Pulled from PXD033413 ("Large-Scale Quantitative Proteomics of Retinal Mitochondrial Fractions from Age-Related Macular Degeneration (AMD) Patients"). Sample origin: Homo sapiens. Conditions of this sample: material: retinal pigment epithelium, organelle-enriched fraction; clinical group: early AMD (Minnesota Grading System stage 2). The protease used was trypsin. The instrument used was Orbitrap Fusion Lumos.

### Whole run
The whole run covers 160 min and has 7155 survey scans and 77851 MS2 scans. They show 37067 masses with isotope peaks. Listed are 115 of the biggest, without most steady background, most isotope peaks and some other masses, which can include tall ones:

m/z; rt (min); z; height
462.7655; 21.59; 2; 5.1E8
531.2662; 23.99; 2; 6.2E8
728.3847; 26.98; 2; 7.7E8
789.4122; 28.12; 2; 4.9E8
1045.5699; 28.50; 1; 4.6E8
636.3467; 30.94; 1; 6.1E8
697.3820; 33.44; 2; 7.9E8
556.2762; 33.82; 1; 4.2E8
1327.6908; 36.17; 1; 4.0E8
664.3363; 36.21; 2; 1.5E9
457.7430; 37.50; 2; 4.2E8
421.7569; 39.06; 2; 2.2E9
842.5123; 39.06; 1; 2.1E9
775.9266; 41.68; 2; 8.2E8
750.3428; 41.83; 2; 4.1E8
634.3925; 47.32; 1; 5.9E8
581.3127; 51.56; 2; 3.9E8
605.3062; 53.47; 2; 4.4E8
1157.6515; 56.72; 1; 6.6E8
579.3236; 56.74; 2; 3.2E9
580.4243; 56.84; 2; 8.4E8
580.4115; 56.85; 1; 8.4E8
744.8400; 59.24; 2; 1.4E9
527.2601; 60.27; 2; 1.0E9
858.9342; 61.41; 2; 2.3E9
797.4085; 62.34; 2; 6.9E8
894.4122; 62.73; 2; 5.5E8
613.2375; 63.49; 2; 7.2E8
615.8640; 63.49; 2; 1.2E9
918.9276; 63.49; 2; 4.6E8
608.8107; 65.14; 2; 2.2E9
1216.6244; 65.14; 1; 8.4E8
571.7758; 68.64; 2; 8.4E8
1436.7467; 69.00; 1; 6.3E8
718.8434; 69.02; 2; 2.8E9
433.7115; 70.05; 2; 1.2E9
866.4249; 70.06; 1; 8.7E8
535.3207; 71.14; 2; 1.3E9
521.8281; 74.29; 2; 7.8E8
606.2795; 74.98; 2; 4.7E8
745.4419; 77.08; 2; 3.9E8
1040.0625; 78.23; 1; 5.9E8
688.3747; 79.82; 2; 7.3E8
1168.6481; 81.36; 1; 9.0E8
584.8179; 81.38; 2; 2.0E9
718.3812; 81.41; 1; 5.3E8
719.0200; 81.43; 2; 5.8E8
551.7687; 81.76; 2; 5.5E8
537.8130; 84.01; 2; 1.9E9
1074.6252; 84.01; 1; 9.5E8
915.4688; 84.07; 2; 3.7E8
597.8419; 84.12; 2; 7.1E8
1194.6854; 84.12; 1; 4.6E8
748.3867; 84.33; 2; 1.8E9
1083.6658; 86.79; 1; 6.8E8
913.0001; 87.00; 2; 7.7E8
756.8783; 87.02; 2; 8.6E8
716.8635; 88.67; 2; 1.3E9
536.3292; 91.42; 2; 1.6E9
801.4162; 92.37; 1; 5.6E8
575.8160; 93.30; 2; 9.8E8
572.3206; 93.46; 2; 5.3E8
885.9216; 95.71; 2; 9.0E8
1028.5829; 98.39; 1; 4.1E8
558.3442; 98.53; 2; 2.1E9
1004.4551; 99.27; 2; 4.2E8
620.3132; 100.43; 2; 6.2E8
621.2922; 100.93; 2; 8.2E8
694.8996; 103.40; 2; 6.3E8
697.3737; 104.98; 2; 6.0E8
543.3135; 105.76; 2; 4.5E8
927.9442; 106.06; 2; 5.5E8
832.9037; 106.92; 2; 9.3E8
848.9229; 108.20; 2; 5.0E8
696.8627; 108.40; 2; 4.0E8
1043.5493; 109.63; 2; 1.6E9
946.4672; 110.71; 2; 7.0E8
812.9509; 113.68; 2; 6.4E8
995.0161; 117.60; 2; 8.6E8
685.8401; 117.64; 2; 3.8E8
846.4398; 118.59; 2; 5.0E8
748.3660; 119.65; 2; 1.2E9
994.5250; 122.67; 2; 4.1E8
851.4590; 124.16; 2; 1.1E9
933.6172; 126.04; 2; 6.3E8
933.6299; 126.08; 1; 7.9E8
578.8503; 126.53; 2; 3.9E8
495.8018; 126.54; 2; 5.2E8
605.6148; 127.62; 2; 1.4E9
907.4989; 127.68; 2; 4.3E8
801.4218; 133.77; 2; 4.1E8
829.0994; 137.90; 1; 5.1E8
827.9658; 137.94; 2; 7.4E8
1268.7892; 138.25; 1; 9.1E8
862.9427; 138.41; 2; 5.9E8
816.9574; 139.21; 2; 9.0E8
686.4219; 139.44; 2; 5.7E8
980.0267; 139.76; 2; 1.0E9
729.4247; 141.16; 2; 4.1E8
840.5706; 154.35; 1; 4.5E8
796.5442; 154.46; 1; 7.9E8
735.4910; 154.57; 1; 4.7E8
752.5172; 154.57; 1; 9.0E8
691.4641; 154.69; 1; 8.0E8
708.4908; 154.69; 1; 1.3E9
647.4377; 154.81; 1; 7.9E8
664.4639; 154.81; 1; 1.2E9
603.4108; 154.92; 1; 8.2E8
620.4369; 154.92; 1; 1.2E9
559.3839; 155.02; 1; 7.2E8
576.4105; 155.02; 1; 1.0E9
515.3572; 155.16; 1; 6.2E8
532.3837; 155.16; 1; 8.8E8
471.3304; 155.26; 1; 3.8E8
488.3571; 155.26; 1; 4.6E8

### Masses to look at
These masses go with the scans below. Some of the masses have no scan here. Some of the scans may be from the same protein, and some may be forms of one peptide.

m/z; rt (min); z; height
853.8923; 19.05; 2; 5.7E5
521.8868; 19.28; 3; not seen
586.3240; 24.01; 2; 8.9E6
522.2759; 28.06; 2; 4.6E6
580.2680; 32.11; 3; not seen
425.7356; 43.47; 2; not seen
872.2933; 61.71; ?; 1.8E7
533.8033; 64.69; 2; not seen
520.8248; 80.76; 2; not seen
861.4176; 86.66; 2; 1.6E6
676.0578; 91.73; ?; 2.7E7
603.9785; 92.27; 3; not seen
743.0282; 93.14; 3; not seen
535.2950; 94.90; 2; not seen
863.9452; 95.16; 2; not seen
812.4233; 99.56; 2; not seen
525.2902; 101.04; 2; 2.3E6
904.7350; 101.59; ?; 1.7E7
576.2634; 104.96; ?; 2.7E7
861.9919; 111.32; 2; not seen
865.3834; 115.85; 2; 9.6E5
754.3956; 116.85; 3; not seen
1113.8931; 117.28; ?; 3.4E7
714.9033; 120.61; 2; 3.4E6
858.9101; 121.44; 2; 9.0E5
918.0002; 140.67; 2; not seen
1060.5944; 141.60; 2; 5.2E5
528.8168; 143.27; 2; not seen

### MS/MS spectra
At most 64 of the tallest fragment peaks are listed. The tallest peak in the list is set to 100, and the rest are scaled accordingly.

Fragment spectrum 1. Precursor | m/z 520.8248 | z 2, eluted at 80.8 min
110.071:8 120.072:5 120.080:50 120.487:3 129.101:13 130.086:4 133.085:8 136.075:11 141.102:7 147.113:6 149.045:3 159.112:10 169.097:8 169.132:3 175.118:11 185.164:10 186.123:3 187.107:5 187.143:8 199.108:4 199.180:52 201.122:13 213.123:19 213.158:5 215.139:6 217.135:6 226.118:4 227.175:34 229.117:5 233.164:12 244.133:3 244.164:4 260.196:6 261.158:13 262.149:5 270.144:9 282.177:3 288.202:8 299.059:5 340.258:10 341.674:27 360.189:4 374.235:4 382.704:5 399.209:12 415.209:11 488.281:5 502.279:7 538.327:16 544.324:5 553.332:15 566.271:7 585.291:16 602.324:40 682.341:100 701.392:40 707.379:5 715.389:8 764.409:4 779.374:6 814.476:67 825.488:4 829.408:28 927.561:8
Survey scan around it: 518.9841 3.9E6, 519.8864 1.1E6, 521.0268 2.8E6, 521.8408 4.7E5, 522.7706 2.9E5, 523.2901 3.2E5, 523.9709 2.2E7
Suggested sequence: LLLVNAELR (99%)
Peak annotations:
110.071 8 none
120.072 5 none
120.080 50 none
120.487 3 none
129.101 13 none
130.086 4 none
133.085 8 none
136.075 11 none
141.102 7 none
147.113 6 none
149.045 3 none
159.112 10 none
169.097 8 none
169.132 3 none
175.118 11 y1
185.164 10 none
186.123 3 none
187.107 5 none
187.143 8 none
199.108 4 none
199.180 52 a2
201.122 13 none
213.123 19 none
213.158 5 none
215.139 6 none
217.135 6 none
226.118 4 none
227.175 34 b2
229.117 5 none
233.164 12 none
244.133 3 none
244.164 4 none
260.196 6 none
261.158 13 none
262.149 5 none
270.144 9 none
282.177 3 none
288.202 8 y2
299.059 5 none
340.258 10 b3
341.674 27 none
360.189 4 none
374.235 4 none
382.704 5 none
399.209 12 none
415.209 11 none
488.281 5 y4
502.279 7 none
538.327 16 none
544.324 5 none
553.332 15 none
566.271 7 none
585.291 16 none
602.324 40 y5
682.341 100 none
701.392 40 y6
707.379 5 none
715.389 8 none
764.409 4 none
779.374 6 none
814.476 67 y7
825.488 4 none
829.408 28 none
927.561 8 y8

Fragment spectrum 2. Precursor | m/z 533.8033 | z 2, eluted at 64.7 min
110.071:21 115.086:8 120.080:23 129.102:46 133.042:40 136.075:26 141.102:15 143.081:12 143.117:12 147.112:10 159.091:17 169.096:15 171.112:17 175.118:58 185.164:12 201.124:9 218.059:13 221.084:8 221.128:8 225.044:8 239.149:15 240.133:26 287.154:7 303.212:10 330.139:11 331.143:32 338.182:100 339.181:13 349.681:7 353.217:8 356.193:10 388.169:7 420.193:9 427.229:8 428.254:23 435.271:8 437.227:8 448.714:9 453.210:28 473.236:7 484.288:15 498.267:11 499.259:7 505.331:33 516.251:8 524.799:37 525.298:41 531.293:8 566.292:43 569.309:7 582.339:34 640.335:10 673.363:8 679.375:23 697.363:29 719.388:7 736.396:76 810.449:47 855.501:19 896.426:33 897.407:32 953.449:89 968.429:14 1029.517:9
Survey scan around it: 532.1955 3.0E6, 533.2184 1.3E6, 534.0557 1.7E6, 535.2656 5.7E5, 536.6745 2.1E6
Suggested sequence: QKLDFFIR (99%)
Peak annotations:
110.071 21 none
115.086 8 none
120.080 23 immonium F
129.102 46 none
133.042 40 none
136.075 26 none
141.102 15 none
143.081 12 none
143.117 12 none
147.112 10 none
159.091 17 none
169.096 15 none
171.112 17 none
175.118 58 y1
185.164 12 none
201.124 9 none
218.059 13 none
221.084 8 none
221.128 8 none
225.044 8 none
239.149 15 b2-H2O
240.133 26 b2-NH3
287.154 7 none
303.212 10 none
330.139 11 none
331.143 32 none
338.182 100 none
339.181 13 none
349.681 7 none
353.217 8 b3-NH3
356.193 10 none
388.169 7 none
420.193 9 none
427.229 8 none
428.254 23 none
435.271 8 y3
437.227 8 none
448.714 9 none
453.210 28 none
473.236 7 none
484.288 15 none
498.267 11 none
499.259 7 none
505.331 33 none
516.251 8 none
524.799 37 precursor-H2O²⁺
525.298 41 precursor-H2O²⁺+i
531.293 8 none
566.292 43 none
569.309 7 none
582.339 34 y4
640.335 10 none
673.363 8 none
679.375 23 none
697.363 29 y5
719.388 7 none
736.396 76 none
810.449 47 y6
855.501 19 none
896.426 33 none
897.407 32 none
953.449 89 none
968.429 14 none
1029.517 9 none
Probable second peptide in the scan: LGC[+57.0215]GLLDYR/2 at m/z 533.77, with b2 171.112, b3 331.143, y2 338.182, y3 453.210, y4 566.292, y5 679.375, y6 736.396, y7 896.426, y8 953.449

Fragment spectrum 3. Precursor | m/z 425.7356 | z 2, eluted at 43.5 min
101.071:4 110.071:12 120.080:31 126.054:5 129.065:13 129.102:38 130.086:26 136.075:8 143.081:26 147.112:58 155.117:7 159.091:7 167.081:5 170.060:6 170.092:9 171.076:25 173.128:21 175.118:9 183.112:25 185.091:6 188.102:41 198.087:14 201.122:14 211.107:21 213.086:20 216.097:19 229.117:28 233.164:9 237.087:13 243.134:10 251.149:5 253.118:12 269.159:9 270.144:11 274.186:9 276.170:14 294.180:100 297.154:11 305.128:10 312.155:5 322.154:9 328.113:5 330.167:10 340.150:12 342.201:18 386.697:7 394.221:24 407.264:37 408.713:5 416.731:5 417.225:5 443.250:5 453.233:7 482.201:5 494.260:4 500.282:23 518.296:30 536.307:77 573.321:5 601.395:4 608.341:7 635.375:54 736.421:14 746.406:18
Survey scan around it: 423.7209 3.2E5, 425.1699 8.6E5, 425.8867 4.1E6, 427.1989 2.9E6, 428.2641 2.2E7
Suggested sequence: NTVEIFK (99%)
Peak annotations:
101.071 4 none
110.071 12 none
120.080 31 immonium F
126.054 5 none
129.065 13 none
129.102 38 y1-H2O
130.086 26 y1-NH3
136.075 8 none
143.081 26 none
147.112 58 y1
155.117 7 none
159.091 7 none
167.081 5 none
170.060 6 none
170.092 9 none
171.076 25 none
173.128 21 TV-CO internal
175.118 9 none
183.112 25 TV-H2O internal
185.091 6 none
188.102 41 a2
198.087 14 b2-H2O
201.122 14 TV internal
211.107 21 VE-H2O internal
213.086 20 none
216.097 19 b2
229.117 28 VE internal
233.164 9 none
237.087 13 none
243.134 10 EI internal
251.149 5 none
253.118 12 none
269.159 9 none
270.144 11 none
274.186 9 none
276.170 14 y2-H2O
294.180 100 y2
297.154 11 b3-H2O
305.128 10 none
312.155 5 TVE-H2O internal
322.154 9 none
328.113 5 none
330.167 10 TVE internal
340.150 12 none
342.201 18 VEI internal
386.697 7 none
394.221 24 none
407.264 37 y3
408.713 5 none
416.731 5 precursor-H2O²⁺
417.225 5 precursor-NH3²⁺
443.250 5 TVEI internal
453.233 7 none
482.201 5 none
494.260 4 none
500.282 23 none
518.296 30 y4-H2O
536.307 77 y4
573.321 5 none
601.395 4 none
608.341 7 none
635.375 54 y5
736.421 14 y6
746.406 18 none

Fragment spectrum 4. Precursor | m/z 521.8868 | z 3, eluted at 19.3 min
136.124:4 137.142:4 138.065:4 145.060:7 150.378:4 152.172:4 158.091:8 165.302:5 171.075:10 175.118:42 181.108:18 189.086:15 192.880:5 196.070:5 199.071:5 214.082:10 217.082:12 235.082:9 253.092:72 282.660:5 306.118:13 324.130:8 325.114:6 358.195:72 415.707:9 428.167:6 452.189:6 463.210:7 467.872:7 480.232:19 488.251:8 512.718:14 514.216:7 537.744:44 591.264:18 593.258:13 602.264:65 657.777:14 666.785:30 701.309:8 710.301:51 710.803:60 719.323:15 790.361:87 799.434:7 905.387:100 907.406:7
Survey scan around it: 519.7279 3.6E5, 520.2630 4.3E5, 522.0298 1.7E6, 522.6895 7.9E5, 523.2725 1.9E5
Suggested sequence: GSSEEDEDARTPDR (99%)
Peak annotations:
136.124 4 none
137.142 4 none
138.065 4 none
145.060 7 b2
150.378 4 none
152.172 4 none
158.091 8 y1-NH3
165.302 5 none
171.075 10 none
175.118 42 y1
181.108 18 none
189.086 15 SE-CO internal
192.880 5 none
196.070 5 none
199.071 5 SE-H2O internal
214.082 10 b3-H2O
217.082 12 SE internal
235.082 9 none
253.092 72 none
282.660 5 none
306.118 13 none
324.130 8 none
325.114 6 none
358.195 72 y6²⁺
415.707 9 y7²⁺
428.167 6 none
452.189 6 none
463.210 7 none
467.872 7 none
480.232 19 y8²⁺
488.251 8 y4
512.718 14 none
514.216 7 none
537.744 44 y9²⁺
591.264 18 none
593.258 13 y10-H2O²⁺
602.264 65 y10²⁺
657.777 14 y11-H2O²⁺
666.785 30 y11²⁺
701.309 8 none
710.301 51 y12²⁺
710.803 60 y12²⁺+i
719.323 15 none
790.361 87 none
799.434 7 none
905.387 100 none
907.406 7 none

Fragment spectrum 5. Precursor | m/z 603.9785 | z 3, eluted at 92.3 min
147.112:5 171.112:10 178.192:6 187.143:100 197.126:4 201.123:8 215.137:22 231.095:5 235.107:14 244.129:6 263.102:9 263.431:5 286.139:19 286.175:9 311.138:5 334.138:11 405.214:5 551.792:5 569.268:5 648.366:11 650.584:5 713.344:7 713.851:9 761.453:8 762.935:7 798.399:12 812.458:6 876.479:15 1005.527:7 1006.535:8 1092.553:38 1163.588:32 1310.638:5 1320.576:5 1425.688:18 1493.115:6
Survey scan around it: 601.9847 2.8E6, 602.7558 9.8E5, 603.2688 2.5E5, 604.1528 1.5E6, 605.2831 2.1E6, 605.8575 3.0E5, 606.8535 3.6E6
Suggested sequence: TIAVDFASEDIYD[-18.0106]KIK (85%); else anything else (15%)
Peak annotations:
147.112 5 y1
171.112 10 AV internal
178.192 6 none
187.143 100 a2
197.126 4 b2-H2O
201.123 8 none
215.137 22 b2
231.095 5 none
235.107 14 DF-CO internal
244.129 6 none
263.102 9 DF internal
263.431 5 none
286.139 19 AVD internal
286.175 9 b3
311.138 5 none
334.138 11 DFA internal
405.214 5 none
551.792 5 none
569.268 5 none
648.366 11 y5
650.584 5 none
713.344 7 y12²⁺
713.851 9 y12²⁺+i
761.453 8 y6
762.935 7 none
798.399 12 y14²⁺
812.458 6 none
876.479 15 y7
1005.527 7 y8
1006.535 8 y8+i
1092.553 38 y9
1163.588 32 y10
1310.638 5 none
1320.576 5 none
1425.688 18 y12
1493.115 6 none

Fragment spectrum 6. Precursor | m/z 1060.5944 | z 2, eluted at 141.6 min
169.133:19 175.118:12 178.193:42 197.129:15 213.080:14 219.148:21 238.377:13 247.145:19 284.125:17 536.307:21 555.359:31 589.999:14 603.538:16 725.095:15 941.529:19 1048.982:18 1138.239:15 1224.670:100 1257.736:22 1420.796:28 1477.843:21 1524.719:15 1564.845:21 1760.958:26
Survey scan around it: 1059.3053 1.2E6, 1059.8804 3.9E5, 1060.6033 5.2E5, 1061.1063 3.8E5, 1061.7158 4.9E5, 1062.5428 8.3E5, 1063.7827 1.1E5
Suggested sequence: FVLPVSGPVPWGTEVPGLIR (90%)
Peak annotations:
169.133 19 PV-CO internal
175.118 12 y1
178.193 42 none
197.129 15 PV internal
213.080 14 none
219.148 21 a2
238.377 13 none
247.145 19 b2
284.125 17 none
536.307 21 none
555.359 31 y5
589.999 14 none
603.538 16 none
725.095 15 none
941.529 19 y9
1048.982 18 none
1138.239 15 none
1224.670 100 y11
1257.736 22 none
1420.796 28 y13
1477.843 21 none
1524.719 15 none
1564.845 21 y15
1760.958 26 y17

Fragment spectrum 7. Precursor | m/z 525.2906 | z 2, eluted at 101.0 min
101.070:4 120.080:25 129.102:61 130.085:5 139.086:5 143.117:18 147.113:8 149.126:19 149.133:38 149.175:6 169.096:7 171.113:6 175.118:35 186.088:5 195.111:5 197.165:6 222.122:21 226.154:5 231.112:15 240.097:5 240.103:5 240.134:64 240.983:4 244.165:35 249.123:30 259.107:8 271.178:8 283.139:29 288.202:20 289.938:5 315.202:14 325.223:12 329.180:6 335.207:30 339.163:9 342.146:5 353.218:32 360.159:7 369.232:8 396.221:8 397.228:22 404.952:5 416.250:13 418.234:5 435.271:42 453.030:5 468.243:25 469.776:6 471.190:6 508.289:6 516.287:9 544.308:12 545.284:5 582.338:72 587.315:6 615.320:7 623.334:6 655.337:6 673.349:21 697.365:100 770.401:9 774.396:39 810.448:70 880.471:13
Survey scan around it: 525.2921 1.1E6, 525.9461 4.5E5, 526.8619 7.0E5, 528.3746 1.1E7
Compared with scan 2, the neutral mass is about 17.03 Da lighter. Recurring here: that scan's y1, y3, y4, y5 and y6.
Suggested sequence: [-17.0265]-QKLDFFIR (99%)
Peak annotations:
101.070 4 immonium Q
120.080 25 immonium F
129.102 61 none
130.085 5 none
139.086 5 none
143.117 18 none
147.113 8 none
149.126 19 none
149.133 38 none
149.175 6 none
169.096 7 none
171.113 6 none
175.118 35 y1
186.088 5 none
195.111 5 none
197.165 6 none
222.122 21 b2-H2O
226.154 5 none
231.112 15 none
240.097 5 none
240.103 5 none
240.134 64 b2
240.983 4 none
244.165 35 none
249.123 30 none
259.107 8 none
271.178 8 y2-NH3
283.139 29 none
288.202 20 y2
289.938 5 none
315.202 14 none
325.223 12 a3
329.180 6 none
335.207 30 b3-H2O
339.163 9 none
342.146 5 none
353.218 32 b3
360.159 7 none
369.232 8 none
396.221 8 none
397.228 22 none
404.952 5 none
416.250 13 none
418.234 5 none
435.271 42 y3
453.030 5 none
468.243 25 b4
469.776 6 y7²⁺
471.190 6 none
508.289 6 none
516.287 9 precursor-H2O²⁺
544.308 12 none
545.284 5 none
582.338 72 y4
587.315 6 none
615.320 7 none
623.334 6 none
655.337 6 none
673.349 21 none
697.365 100 y5
770.401 9 none
774.396 39 none
810.448 70 y6
880.471 13 none

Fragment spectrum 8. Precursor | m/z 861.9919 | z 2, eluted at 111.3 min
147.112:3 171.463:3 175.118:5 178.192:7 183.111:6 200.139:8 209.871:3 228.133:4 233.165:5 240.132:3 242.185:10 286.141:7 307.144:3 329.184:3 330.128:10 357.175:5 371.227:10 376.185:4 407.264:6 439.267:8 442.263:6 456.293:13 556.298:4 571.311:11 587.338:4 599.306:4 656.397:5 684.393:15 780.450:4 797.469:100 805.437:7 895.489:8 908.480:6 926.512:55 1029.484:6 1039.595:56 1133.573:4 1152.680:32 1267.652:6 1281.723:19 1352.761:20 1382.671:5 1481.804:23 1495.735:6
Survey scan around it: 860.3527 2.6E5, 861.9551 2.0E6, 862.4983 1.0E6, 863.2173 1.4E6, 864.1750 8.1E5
Suggested sequence: LKEAELLEPLMPAIR (99%)
Peak annotations:
147.112 3 none
171.463 3 none
175.118 5 y1
178.192 7 none
183.111 6 none
200.139 8 none
209.871 3 none
228.133 4 none
233.165 5 none
240.132 3 none
242.185 10 b2
286.141 7 none
307.144 3 none
329.184 3 KEA internal
330.128 10 EAE internal
357.175 5 none
371.227 10 b3
376.185 4 none
407.264 6 none
439.267 8 y4-NH3
442.263 6 b4
456.293 13 y4
556.298 4 none
571.311 11 b5
587.338 4 y5
599.306 4 none
656.397 5 a6
684.393 15 b6
780.450 4 b7-NH3
797.469 100 b7
805.437 7 y14²⁺
895.489 8 none
908.480 6 none
926.512 55 b8
1029.484 6 none
1039.595 56 y9
1133.573 4 none
1152.680 32 y10
1267.652 6 none
1281.723 19 y11
1352.761 20 y12
1382.671 5 none
1481.804 23 y13
1495.735 6 none

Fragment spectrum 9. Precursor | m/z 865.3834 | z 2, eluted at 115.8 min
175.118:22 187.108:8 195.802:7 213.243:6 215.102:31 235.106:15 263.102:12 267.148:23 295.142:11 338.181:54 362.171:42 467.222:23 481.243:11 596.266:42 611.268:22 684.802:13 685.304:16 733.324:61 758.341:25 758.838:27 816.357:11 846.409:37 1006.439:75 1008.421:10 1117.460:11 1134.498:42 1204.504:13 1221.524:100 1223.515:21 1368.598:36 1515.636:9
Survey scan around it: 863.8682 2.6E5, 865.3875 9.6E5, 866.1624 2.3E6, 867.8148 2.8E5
Suggested sequence: VDFFSQC[+57.0215]LHEEYR (99%)
Peak annotations:
175.118 22 y1
187.108 8 a2
195.802 7 none
213.243 6 none
215.102 31 b2
235.106 15 FS internal
263.102 12 DF internal
267.148 23 FF-CO internal
295.142 11 FF internal
338.181 54 y2
362.171 42 b3
467.222 23 y3
481.243 11 none
596.266 42 b5
611.268 22 y9²⁺
684.802 13 y10²⁺
685.304 16 y10²⁺+i
733.324 61 y5
758.341 25 y11²⁺
758.838 27 y11²⁺+i
816.357 11 none
846.409 37 y6
1006.439 75 y7
1008.421 10 none
1117.460 11 none
1134.498 42 b9
1204.504 13 y9-NH3
1221.524 100 y9
1223.515 21 none
1368.598 36 y10
1515.636 9 none

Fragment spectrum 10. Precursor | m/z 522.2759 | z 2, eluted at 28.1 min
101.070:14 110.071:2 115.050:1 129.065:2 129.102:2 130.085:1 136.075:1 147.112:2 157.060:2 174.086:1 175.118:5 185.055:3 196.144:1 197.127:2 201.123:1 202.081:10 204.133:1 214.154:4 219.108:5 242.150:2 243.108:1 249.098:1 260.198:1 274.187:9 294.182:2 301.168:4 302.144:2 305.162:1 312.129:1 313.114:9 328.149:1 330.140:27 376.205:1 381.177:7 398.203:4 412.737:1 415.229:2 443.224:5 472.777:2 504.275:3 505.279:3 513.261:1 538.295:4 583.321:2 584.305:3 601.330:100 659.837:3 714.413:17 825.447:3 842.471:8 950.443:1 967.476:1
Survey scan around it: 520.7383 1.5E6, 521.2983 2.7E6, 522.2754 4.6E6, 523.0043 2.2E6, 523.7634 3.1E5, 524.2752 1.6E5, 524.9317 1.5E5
Suggested sequence: SNQIPTEVR (99%)
Peak annotations:
101.070 14 immonium Q
110.071 2 none
115.050 1 none
129.065 2 none
129.102 2 none
130.085 1 none
136.075 1 none
147.112 2 none
157.060 2 none
174.086 1 a2
175.118 5 y1
185.055 3 b2-NH3
196.144 1 none
197.127 2 none
201.123 1 none
202.081 10 b2
204.133 1 none
214.154 4 QI-CO internal
219.108 5 none
242.150 2 QI internal
243.108 1 NQ internal
249.098 1 none
260.198 1 none
274.187 9 y2
294.182 2 none
301.168 4 y5²⁺
302.144 2 a3
305.162 1 none
312.129 1 b3-H2O
313.114 9 b3-NH3
328.149 1 PTE internal
330.140 27 b3
376.205 1 none
381.177 7 none
398.203 4 none
412.737 1 y7-H2O²⁺
415.229 2 a4
443.224 5 b4
472.777 2 none
504.275 3 y4
505.279 3 none
513.261 1 none
538.295 4 none
583.321 2 y5-H2O
584.305 3 y5-NH3
601.330 100 y5
659.837 3 none
714.413 17 y6
825.447 3 y7-NH3
842.471 8 y7
950.443 1 none
967.476 1 none

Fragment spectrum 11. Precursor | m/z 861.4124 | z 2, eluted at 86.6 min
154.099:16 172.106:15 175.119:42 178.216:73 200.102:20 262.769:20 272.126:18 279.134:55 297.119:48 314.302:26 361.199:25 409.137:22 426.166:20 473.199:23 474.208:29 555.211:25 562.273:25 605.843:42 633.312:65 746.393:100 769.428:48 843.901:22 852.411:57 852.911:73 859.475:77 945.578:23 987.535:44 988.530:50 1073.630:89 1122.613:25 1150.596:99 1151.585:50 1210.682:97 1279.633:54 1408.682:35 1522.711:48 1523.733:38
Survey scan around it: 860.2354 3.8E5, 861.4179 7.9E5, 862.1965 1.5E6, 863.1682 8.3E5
Suggested sequence: QANEEYQILANSWR (99%)
Peak annotations:
154.099 16 none
172.106 15 a2
175.119 42 y1
178.216 73 none
200.102 20 b2
262.769 20 none
272.126 18 none
279.134 55 none
297.119 48 b3-NH3
314.302 26 none
361.199 25 y2
409.137 22 none
426.166 20 b4-NH3
473.199 23 none
474.208 29 none
555.211 25 b5-NH3
562.273 25 y4
605.843 42 none
633.312 65 y5
746.393 100 y6
769.428 48 none
843.901 22 none
852.411 57 precursor-H2O²⁺
852.911 73 precursor-NH3²⁺
859.475 77 y7
945.578 23 none
987.535 44 y8
988.530 50 y8+i
1073.630 89 none
1122.613 25 none
1150.596 99 y9
1151.585 50 none
1210.682 97 none
1279.633 54 y10
1408.682 35 y11
1522.711 48 y12
1523.733 38 none

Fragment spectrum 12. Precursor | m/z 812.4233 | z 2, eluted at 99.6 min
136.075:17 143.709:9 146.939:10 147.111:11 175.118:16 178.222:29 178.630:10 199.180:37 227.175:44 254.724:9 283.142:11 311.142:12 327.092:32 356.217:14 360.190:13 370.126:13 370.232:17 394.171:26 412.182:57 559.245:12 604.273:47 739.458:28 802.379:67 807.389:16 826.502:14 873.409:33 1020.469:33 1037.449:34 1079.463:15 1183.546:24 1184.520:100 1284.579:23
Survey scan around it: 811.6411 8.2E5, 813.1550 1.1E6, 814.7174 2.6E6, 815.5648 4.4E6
Suggested sequence: IILTYFAPTPEAC[+57.0215]K (99%)
Peak annotations:
136.075 17 immonium Y
143.709 9 none
146.939 10 none
147.111 11 y1
175.118 16 none
178.222 29 none
178.630 10 none
199.180 37 a2
227.175 44 b2
254.724 9 none
283.142 11 none
311.142 12 none
327.092 32 none
356.217 14 none
360.190 13 none
370.126 13 none
370.232 17 none
394.171 26 TYF-H2O internal
412.182 57 TYF internal
559.245 12 none
604.273 47 y5
739.458 28 none
802.379 67 y7
807.389 16 none
826.502 14 none
873.409 33 y8
1020.469 33 y9
1037.449 34 none
1079.463 15 none
1183.546 24 y10
1184.520 100 none
1284.579 23 y11

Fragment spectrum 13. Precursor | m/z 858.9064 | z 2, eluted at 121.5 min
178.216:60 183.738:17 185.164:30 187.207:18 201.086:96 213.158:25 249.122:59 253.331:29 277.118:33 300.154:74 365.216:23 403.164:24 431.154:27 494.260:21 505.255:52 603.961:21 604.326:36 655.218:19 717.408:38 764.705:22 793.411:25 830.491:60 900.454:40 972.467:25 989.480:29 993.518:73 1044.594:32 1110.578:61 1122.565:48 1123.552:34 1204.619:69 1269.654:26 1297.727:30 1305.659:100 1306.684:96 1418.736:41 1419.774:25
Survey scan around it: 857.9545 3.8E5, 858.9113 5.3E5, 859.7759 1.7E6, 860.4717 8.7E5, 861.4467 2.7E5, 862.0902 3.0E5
Suggested sequence: FEGNFESLDLAEFAK (99%)
Peak annotations:
178.216 60 none
183.738 17 none
185.164 30 none
187.207 18 none
201.086 96 none
213.158 25 none
249.122 59 a2
253.331 29 none
277.118 33 b2
300.154 74 DLA internal
365.216 23 y3
403.164 24 none
431.154 27 b4-NH3
494.260 21 y4
505.255 52 none
603.961 21 none
604.326 36 none
655.218 19 none
717.408 38 none
764.705 22 none
793.411 25 y7
830.491 60 none
900.454 40 none
972.467 25 none
989.480 29 none
993.518 73 y9
1044.594 32 none
1110.578 61 none
1122.565 48 y10
1123.552 34 none
1204.619 69 none
1269.654 26 y11
1297.727 30 none
1305.659 100 none
1306.684 96 none
1418.736 41 none
1419.774 25 none

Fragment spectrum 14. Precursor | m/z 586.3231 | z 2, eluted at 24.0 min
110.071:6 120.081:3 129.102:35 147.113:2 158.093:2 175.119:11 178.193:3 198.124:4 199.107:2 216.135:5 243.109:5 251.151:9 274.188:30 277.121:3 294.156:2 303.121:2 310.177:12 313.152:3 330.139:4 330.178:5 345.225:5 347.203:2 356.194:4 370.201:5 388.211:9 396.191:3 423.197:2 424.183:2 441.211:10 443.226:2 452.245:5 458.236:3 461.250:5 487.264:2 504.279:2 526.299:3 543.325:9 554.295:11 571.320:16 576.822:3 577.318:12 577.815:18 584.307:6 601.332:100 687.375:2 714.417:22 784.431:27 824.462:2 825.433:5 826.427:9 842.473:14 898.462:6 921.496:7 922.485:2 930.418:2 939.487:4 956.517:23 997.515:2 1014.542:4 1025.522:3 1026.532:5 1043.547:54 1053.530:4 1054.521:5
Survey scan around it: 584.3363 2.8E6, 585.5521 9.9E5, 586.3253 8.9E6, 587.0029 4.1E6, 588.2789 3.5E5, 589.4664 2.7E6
Compared with scan 10, the neutral mass is about 128.09 Da heavier. The peaks in common include scan 10's y1, y2, y4, y5, y6 and y7. Shifted by that mass: that scan's b2 to 330.178 (b3 here), b3 to 458.236 (b4 here), b4 to 571.320 (b5 here).
Suggested sequence: KSNQIPTEVR (99%)
Peak annotations:
110.071 6 none
120.081 3 none
129.102 35 none
147.113 2 none
158.093 2 y1-NH3
175.119 11 y1
178.193 3 none
198.124 4 b2-H2O
199.107 2 b2-NH3
216.135 5 b2
243.109 5 NQ internal
251.151 9 none
274.188 30 y2
277.121 3 none
294.156 2 none
303.121 2 none
310.177 12 none
313.152 3 b3-NH3
330.139 4 SNQ internal
330.178 5 b3
345.225 5 none
347.203 2 none
356.194 4 NQI internal
370.201 5 none
388.211 9 none
396.191 3 none
423.197 2 none
424.183 2 none
441.211 10 b4-NH3
443.226 2 SNQI internal
452.245 5 none
458.236 3 b4
461.250 5 none
487.264 2 none
504.279 2 y4
526.299 3 none
543.325 9 a5
554.295 11 b5-NH3
571.320 16 b5
576.822 3 none
577.318 12 precursor-H2O²⁺
577.815 18 precursor-NH3²⁺
584.307 6 y5-NH3
601.332 100 y5
687.375 2 none
714.417 22 y6
784.431 27 none
824.462 2 y7-H2O
825.433 5 none
826.427 9 none
842.473 14 y7
898.462 6 b8
921.496 7 none
922.485 2 none
930.418 2 none
939.487 4 y8-NH3
956.517 23 y8
997.515 2 none
1014.542 4 none
1025.522 3 none
1026.532 5 y9-NH3
1043.547 54 y9
1053.530 4 none
1054.521 5 none

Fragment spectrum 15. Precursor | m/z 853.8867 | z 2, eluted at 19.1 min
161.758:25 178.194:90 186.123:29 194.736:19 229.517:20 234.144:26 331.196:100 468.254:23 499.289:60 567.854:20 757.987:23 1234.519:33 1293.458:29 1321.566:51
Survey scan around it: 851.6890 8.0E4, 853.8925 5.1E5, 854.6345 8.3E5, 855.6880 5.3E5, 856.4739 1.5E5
Suggested sequence: GKAESSEDETSSPAPSK (90%)
Peak annotations:
161.758 25 none
178.194 90 none
186.123 29 b2
194.736 19 none
229.517 20 none
234.144 26 y2
331.196 100 y3
468.254 23 none
499.289 60 y5
567.854 20 none
757.987 23 none
1234.519 33 none
1293.458 29 none
1321.566 51 y13

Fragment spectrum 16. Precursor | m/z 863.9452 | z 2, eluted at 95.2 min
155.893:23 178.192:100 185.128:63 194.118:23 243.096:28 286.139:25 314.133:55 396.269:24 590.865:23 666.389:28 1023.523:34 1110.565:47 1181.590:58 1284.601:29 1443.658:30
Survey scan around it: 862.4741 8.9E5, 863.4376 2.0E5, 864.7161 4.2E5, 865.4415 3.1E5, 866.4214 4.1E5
Suggested sequence: IAVDFASEDIYDKIK (90%)
Peak annotations:
155.893 23 none
178.192 100 none
185.128 63 b2
194.118 23 none
243.096 28 none
286.139 25 AVD internal
314.133 55 none
396.269 24 none
590.865 23 none
666.389 28 y5
1023.523 34 y8
1110.565 47 y9
1181.590 58 y10
1284.601 29 none
1443.658 30 none

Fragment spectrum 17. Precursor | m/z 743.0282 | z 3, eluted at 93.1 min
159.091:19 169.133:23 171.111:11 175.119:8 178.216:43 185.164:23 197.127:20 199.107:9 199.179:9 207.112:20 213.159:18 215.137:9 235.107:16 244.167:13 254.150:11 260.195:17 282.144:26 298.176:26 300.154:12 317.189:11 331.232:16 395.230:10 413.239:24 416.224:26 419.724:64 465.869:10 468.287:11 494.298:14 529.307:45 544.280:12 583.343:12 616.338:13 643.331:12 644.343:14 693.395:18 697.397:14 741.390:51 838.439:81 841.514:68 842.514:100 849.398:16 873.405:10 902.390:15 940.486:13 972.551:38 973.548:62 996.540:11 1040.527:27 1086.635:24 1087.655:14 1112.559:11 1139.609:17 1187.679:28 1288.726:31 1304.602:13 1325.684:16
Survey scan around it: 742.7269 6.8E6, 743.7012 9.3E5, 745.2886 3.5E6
Suggested sequence: FSTGSDLGHWVTTPPDIPGSR (99%)
Peak annotations:
159.091 19 immonium W
169.133 23 none
171.111 11 none
175.119 8 y1
178.216 43 none
185.164 23 none
197.127 20 none
199.107 9 none
199.179 9 none
207.112 20 a2
213.159 18 none
215.137 9 none
235.107 16 b2
244.167 13 none
254.150 11 none
260.195 17 none
282.144 26 TTP-H2O internal
298.176 26 none
300.154 12 TTP internal
317.189 11 none
331.232 16 none
395.230 10 none
413.239 24 none
416.224 26 y4
419.724 64 y8²⁺
465.869 10 none
468.287 11 none
494.298 14 none
529.307 45 y5
544.280 12 none
583.343 12 none
616.338 13 none
643.331 12 none
644.343 14 y6
693.395 18 none
697.397 14 none
741.390 51 y7
838.439 81 y8
841.514 68 none
842.514 100 none
849.398 16 none
873.405 10 none
902.390 15 b9
940.486 13 none
972.551 38 none
973.548 62 none
996.540 11 none
1040.527 27 y10
1086.635 24 none
1087.655 14 none
1112.559 11 none
1139.609 17 y11
1187.679 28 none
1288.726 31 none
1304.602 13 none
1325.684 16 y12

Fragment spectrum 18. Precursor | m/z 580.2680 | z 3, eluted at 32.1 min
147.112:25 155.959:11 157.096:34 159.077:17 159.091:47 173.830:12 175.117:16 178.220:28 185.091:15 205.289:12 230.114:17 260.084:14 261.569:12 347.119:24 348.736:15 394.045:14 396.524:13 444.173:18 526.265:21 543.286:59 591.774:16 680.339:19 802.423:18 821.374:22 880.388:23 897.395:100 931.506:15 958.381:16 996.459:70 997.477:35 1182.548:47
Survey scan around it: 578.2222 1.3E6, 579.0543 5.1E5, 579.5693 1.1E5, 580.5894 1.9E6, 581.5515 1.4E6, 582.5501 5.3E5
Suggested sequence: PSSGDIWVGC[+57.0215]HPNGQK (99%)
Peak annotations:
147.112 25 y1
155.959 11 none
157.096 34 a2
159.077 17 none
159.091 47 immonium W
173.830 12 none
175.117 16 none
178.220 28 none
185.091 15 b2
205.289 12 none
230.114 17 none
260.084 14 none
261.569 12 none
347.119 24 SSGD internal
348.736 15 none
394.045 14 none
396.524 13 none
444.173 18 b5
526.265 21 y5-NH3
543.286 59 y5
591.774 16 y10²⁺
680.339 19 y6
802.423 18 none
821.374 22 y15²⁺
880.388 23 none
897.395 100 y8
931.506 15 none
958.381 16 none
996.459 70 y9
997.477 35 none
1182.548 47 y10

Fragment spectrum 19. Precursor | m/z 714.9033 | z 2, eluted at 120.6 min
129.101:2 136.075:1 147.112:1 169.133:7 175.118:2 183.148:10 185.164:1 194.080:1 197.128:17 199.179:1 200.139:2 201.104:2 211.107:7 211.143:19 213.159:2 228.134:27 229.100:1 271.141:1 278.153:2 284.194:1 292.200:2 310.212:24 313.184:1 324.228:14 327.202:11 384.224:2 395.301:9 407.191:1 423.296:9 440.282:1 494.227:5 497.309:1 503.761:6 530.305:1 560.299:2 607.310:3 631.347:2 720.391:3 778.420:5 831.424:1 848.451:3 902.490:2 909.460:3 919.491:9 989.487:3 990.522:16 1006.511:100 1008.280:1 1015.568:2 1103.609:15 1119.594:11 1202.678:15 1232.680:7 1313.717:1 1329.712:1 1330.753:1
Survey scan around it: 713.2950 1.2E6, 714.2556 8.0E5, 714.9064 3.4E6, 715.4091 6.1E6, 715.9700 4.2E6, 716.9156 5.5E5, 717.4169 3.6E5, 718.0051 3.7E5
Suggested sequence: VPIIPMFTQNIR (99%)
Peak annotations:
129.101 2 none
136.075 1 none
147.112 1 none
169.133 7 a2
175.118 2 y1
183.148 10 PI-CO internal
185.164 1 none
194.080 1 none
197.128 17 b2
199.179 1 none
200.139 2 NI-CO internal
201.104 2 PM-CO internal
211.107 7 none
211.143 19 PI internal
213.159 2 none
228.134 27 NI internal
229.100 1 PM internal
271.141 1 none
278.153 2 none
284.194 1 none
292.200 2 b3-H2O
310.212 24 b3
313.184 1 none
324.228 14 PII internal
327.202 11 none
384.224 2 none
395.301 9 a4
407.191 1 none
423.296 9 b4
440.282 1 none
494.227 5 none
497.309 1 none
503.761 6 y8²⁺
530.305 1 y4
560.299 2 y9²⁺
607.310 3 none
631.347 2 y5
720.391 3 none
778.420 5 y6
831.424 1 none
848.451 3 none
902.490 2 none
909.460 3 y7
919.491 9 none
989.487 3 y8-NH3
990.522 16 none
1006.511 100 y8
1008.280 1 none
1015.568 2 none
1103.609 15 none
1119.594 11 y9
1202.678 15 none
1232.680 7 y10
1313.717 1 none
1329.712 1 none
1330.753 1 none

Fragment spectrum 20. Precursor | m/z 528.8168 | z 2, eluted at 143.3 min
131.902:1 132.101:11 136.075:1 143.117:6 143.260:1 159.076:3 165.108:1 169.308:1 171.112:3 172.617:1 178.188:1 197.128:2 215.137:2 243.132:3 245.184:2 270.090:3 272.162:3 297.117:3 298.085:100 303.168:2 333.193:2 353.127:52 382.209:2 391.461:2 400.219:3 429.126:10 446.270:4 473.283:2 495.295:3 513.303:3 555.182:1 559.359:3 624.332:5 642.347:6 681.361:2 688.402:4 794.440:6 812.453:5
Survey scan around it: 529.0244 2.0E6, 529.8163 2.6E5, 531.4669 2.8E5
Suggested sequence: TGLAGLEIGIL (99%)
Peak annotations:
131.902 1 none
132.101 11 y1
136.075 1 none
143.117 6 none
143.260 1 none
159.076 3 b2
165.108 1 none
169.308 1 none
171.112 3 none
172.617 1 none
178.188 1 none
197.128 2 none
215.137 2 none
243.132 3 none
245.184 2 y2
270.090 3 none
272.162 3 b3
297.117 3 none
298.085 100 none
303.168 2 none
333.193 2 none
353.127 52 none
382.209 2 b5-H2O
391.461 2 none
400.219 3 b5
429.126 10 none
446.270 4 none
473.283 2 none
495.295 3 b6-H2O
513.303 3 b6
555.182 1 none
559.359 3 none
624.332 5 b7-H2O
642.347 6 b7
681.361 2 none
688.402 4 none
794.440 6 b9-H2O
812.453 5 b9

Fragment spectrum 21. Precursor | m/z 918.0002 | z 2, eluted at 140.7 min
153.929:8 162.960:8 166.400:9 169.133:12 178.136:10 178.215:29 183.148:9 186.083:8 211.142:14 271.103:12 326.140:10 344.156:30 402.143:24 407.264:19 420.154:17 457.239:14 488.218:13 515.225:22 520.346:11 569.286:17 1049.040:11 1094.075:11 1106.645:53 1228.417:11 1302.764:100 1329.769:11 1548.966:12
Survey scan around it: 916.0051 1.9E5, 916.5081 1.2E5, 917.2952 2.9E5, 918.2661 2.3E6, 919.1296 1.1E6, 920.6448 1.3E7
Suggested sequence: SGSGMLPVPLLTIYSATK (60%); else anything else (40%)
Peak annotations:
153.929 8 none
162.960 8 none
166.400 9 none
169.133 12 none
178.136 10 none
178.215 29 none
183.148 9 LP-CO internal
186.083 8 none
211.142 14 LP internal
271.103 12 b4-H2O
326.140 10 none
344.156 30 none
402.143 24 b5-H2O
407.264 19 LPVP internal
420.154 17 b5
457.239 14 none
488.218 13 none
515.225 22 b6-H2O
520.346 11 PVPLL internal
569.286 17 y5
1049.040 11 none
1094.075 11 none
1106.645 53 y10
1228.417 11 none
1302.764 100 y12
1329.769 11 none
1548.966 12 none

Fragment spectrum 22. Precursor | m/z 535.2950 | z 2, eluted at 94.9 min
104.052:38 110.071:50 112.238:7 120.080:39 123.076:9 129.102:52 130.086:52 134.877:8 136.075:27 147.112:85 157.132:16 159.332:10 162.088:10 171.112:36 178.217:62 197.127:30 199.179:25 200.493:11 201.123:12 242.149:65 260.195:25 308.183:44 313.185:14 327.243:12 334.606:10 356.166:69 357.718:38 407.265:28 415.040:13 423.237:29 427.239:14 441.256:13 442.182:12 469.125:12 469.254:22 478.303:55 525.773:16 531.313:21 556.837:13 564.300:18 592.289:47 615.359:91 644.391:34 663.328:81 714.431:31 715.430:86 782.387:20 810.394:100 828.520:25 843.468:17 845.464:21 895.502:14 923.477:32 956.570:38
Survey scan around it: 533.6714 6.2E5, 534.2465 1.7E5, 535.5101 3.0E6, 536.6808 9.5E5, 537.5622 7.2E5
Suggested sequence: [-17.0265]-QLMVHAFIK (99%)
Peak annotations:
104.052 38 immonium M
110.071 50 immonium H
112.238 7 none
120.080 39 immonium F
123.076 9 none
129.102 52 y1-H2O
130.086 52 y1-NH3
134.877 8 none
136.075 27 none
147.112 85 y1
157.132 16 none
159.332 10 none
162.088 10 none
171.112 36 none
178.217 62 none
197.127 30 a2
199.179 25 none
200.493 11 none
201.123 12 none
242.149 65 none
260.195 25 y2
308.183 44 y5²⁺
313.185 14 none
327.243 12 none
334.606 10 none
356.166 69 b3
357.718 38 y6²⁺
407.265 28 y3
415.040 13 none
423.237 29 y7²⁺
427.239 14 none
441.256 13 none
442.182 12 none
469.125 12 none
469.254 22 HAFI internal
478.303 55 y4
525.773 16 none
531.313 21 none
556.837 13 none
564.300 18 none
592.289 47 b5
615.359 91 y5
644.391 34 none
663.328 81 b6
714.431 31 y6
715.430 86 none
782.387 20 none
810.394 100 b7
828.520 25 none
843.468 17 none
845.464 21 y7
895.502 14 none
923.477 32 b8
956.570 38 none

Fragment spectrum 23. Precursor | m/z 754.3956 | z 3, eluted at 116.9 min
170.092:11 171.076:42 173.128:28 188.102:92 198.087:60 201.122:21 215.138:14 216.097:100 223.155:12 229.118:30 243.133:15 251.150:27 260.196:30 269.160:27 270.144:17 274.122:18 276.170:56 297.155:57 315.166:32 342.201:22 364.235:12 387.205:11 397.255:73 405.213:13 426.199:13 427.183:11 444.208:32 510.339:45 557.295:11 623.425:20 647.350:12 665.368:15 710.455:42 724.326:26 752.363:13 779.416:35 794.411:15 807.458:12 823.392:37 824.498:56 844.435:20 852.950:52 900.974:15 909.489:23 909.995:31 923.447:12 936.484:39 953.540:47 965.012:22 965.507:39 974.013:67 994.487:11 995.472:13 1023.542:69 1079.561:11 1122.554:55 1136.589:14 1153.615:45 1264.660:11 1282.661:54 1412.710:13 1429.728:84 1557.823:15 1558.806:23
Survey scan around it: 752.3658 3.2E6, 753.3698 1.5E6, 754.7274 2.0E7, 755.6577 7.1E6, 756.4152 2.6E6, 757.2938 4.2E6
Suggested sequence: NTVEIFKFEEAENSLLHLK (99%)
Peak annotations:
170.092 11 none
171.076 42 none
173.128 28 TV-CO internal
188.102 92 a2
198.087 60 b2-H2O
201.122 21 TV internal
215.138 14 EI-CO internal
216.097 100 b2
223.155 12 LH-CO internal
229.118 30 VE internal
243.133 15 EI internal
251.150 27 LH internal
260.196 30 y2
269.160 27 none
270.144 17 none
274.122 18 none
276.170 56 FK internal
297.155 57 b3-H2O
315.166 32 b3
342.201 22 VEI internal
364.235 12 LLH internal
387.205 11 KFE-H2O internal
397.255 73 y3
405.213 13 KFE internal
426.199 13 b4-H2O
427.183 11 b4-NH3
444.208 32 b4
510.339 45 y4
557.295 11 b5
623.425 20 y5
647.350 12 none
665.368 15 none
710.455 42 y6
724.326 26 none
752.363 13 none
779.416 35 y13²⁺
794.411 15 none
807.458 12 none
823.392 37 none
824.498 56 y7
844.435 20 y14-NH3²⁺
852.950 52 y14²⁺
900.974 15 y15-NH3²⁺
909.489 23 y15²⁺
909.995 31 y15²⁺+i
923.447 12 none
936.484 39 none
953.540 47 y8
965.012 22 y16-H2O²⁺
965.507 39 y16-NH3²⁺
974.013 67 y16²⁺
994.487 11 none
995.472 13 none
1023.542 69 y17²⁺
1079.561 11 none
1122.554 55 none
1136.589 14 y10-NH3
1153.615 45 y10
1264.660 11 y11-H2O
1282.661 54 y11
1412.710 13 y12-NH3
1429.728 84 y12
1557.823 15 y13
1558.806 23 none

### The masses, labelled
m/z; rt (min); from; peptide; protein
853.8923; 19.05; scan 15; GKAESSEDETSSPAPSK; RILP
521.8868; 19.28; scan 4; GSSEEDEDARTPDR; LEMD2
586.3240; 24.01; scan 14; KSNQIPTEVR; FUNDC2
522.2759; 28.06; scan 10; SNQIPTEVR; FUNDC2
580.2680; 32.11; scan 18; PSSGDIWVGC[+57.0215]HPNGQK; PON2
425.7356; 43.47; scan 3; NTVEIFK; PON2
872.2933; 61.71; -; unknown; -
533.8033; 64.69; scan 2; QKLDFFIR; PCMTD2
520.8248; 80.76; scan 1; LLLVNAELR; RILP
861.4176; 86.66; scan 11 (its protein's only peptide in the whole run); QANEEYQILANSWR; TUSC3 (rests on one peptide)
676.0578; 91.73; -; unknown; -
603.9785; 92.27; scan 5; TIAVDFASEDIYD[-18.0106]KIK; HSD17B12
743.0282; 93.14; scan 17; FSTGSDLGHWVTTPPDIPGSR; SLC25A46
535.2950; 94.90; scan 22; [-17.0265]-QLMVHAFIK; MAP2K1
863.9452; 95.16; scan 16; IAVDFASEDIYDKIK; HSD17B12
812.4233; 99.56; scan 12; IILTYFAPTPEAC[+57.0215]K; FRMD5
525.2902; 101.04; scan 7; [-17.0265]-QKLDFFIR; PCMTD2
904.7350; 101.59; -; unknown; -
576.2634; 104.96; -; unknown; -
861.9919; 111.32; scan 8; LKEAELLEPLMPAIR; COPB1
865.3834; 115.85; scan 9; VDFFSQC[+57.0215]LHEEYR; HSD17B12
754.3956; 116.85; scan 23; NTVEIFKFEEAENSLLHLK; PON2
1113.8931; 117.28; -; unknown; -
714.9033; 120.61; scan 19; VPIIPMFTQNIR; TMEM68
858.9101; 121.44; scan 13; FEGNFESLDLAEFAK; FUNDC2
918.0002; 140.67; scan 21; SGSGMLPVPLLTIYSATK (uncertain); HSD17B12, if the peptide is right
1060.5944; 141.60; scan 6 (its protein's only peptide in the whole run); FVLPVSGPVPWGTEVPGLIR; OSCP1 (rests on one peptide)
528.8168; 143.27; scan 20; TGLAGLEIGIL; HSD17B12

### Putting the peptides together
- Scans 1 and 15: 2 peptides of Rab-interacting lysosomal protein (RILP, Q96NA2). These scans cover residues 151-159 and 350-366 of its 401 residues.
- Scans 3, 18 and 23: 3 peptides of Serum paraoxonase/arylesterase 2 (PON2, Q15165). These scans cover residues 138-156 and 274-289 of its 354 residues.
- Scans 5, 9, 16 and 20: 4 peptides of Very-long-chain 3-oxoacyl-CoA reductase (HSD17B12, Q53GQ0). These scans cover residues 104-130 and 209-221 of its 312 residues. Scan 21 may belong here too.
- Scans 10, 13 and 14: 3 peptides of FUN14 domain-containing protein 2 (FUNDC2, Q9BWH2). These scans cover residues 47-61 and 150-159 of its 189 residues.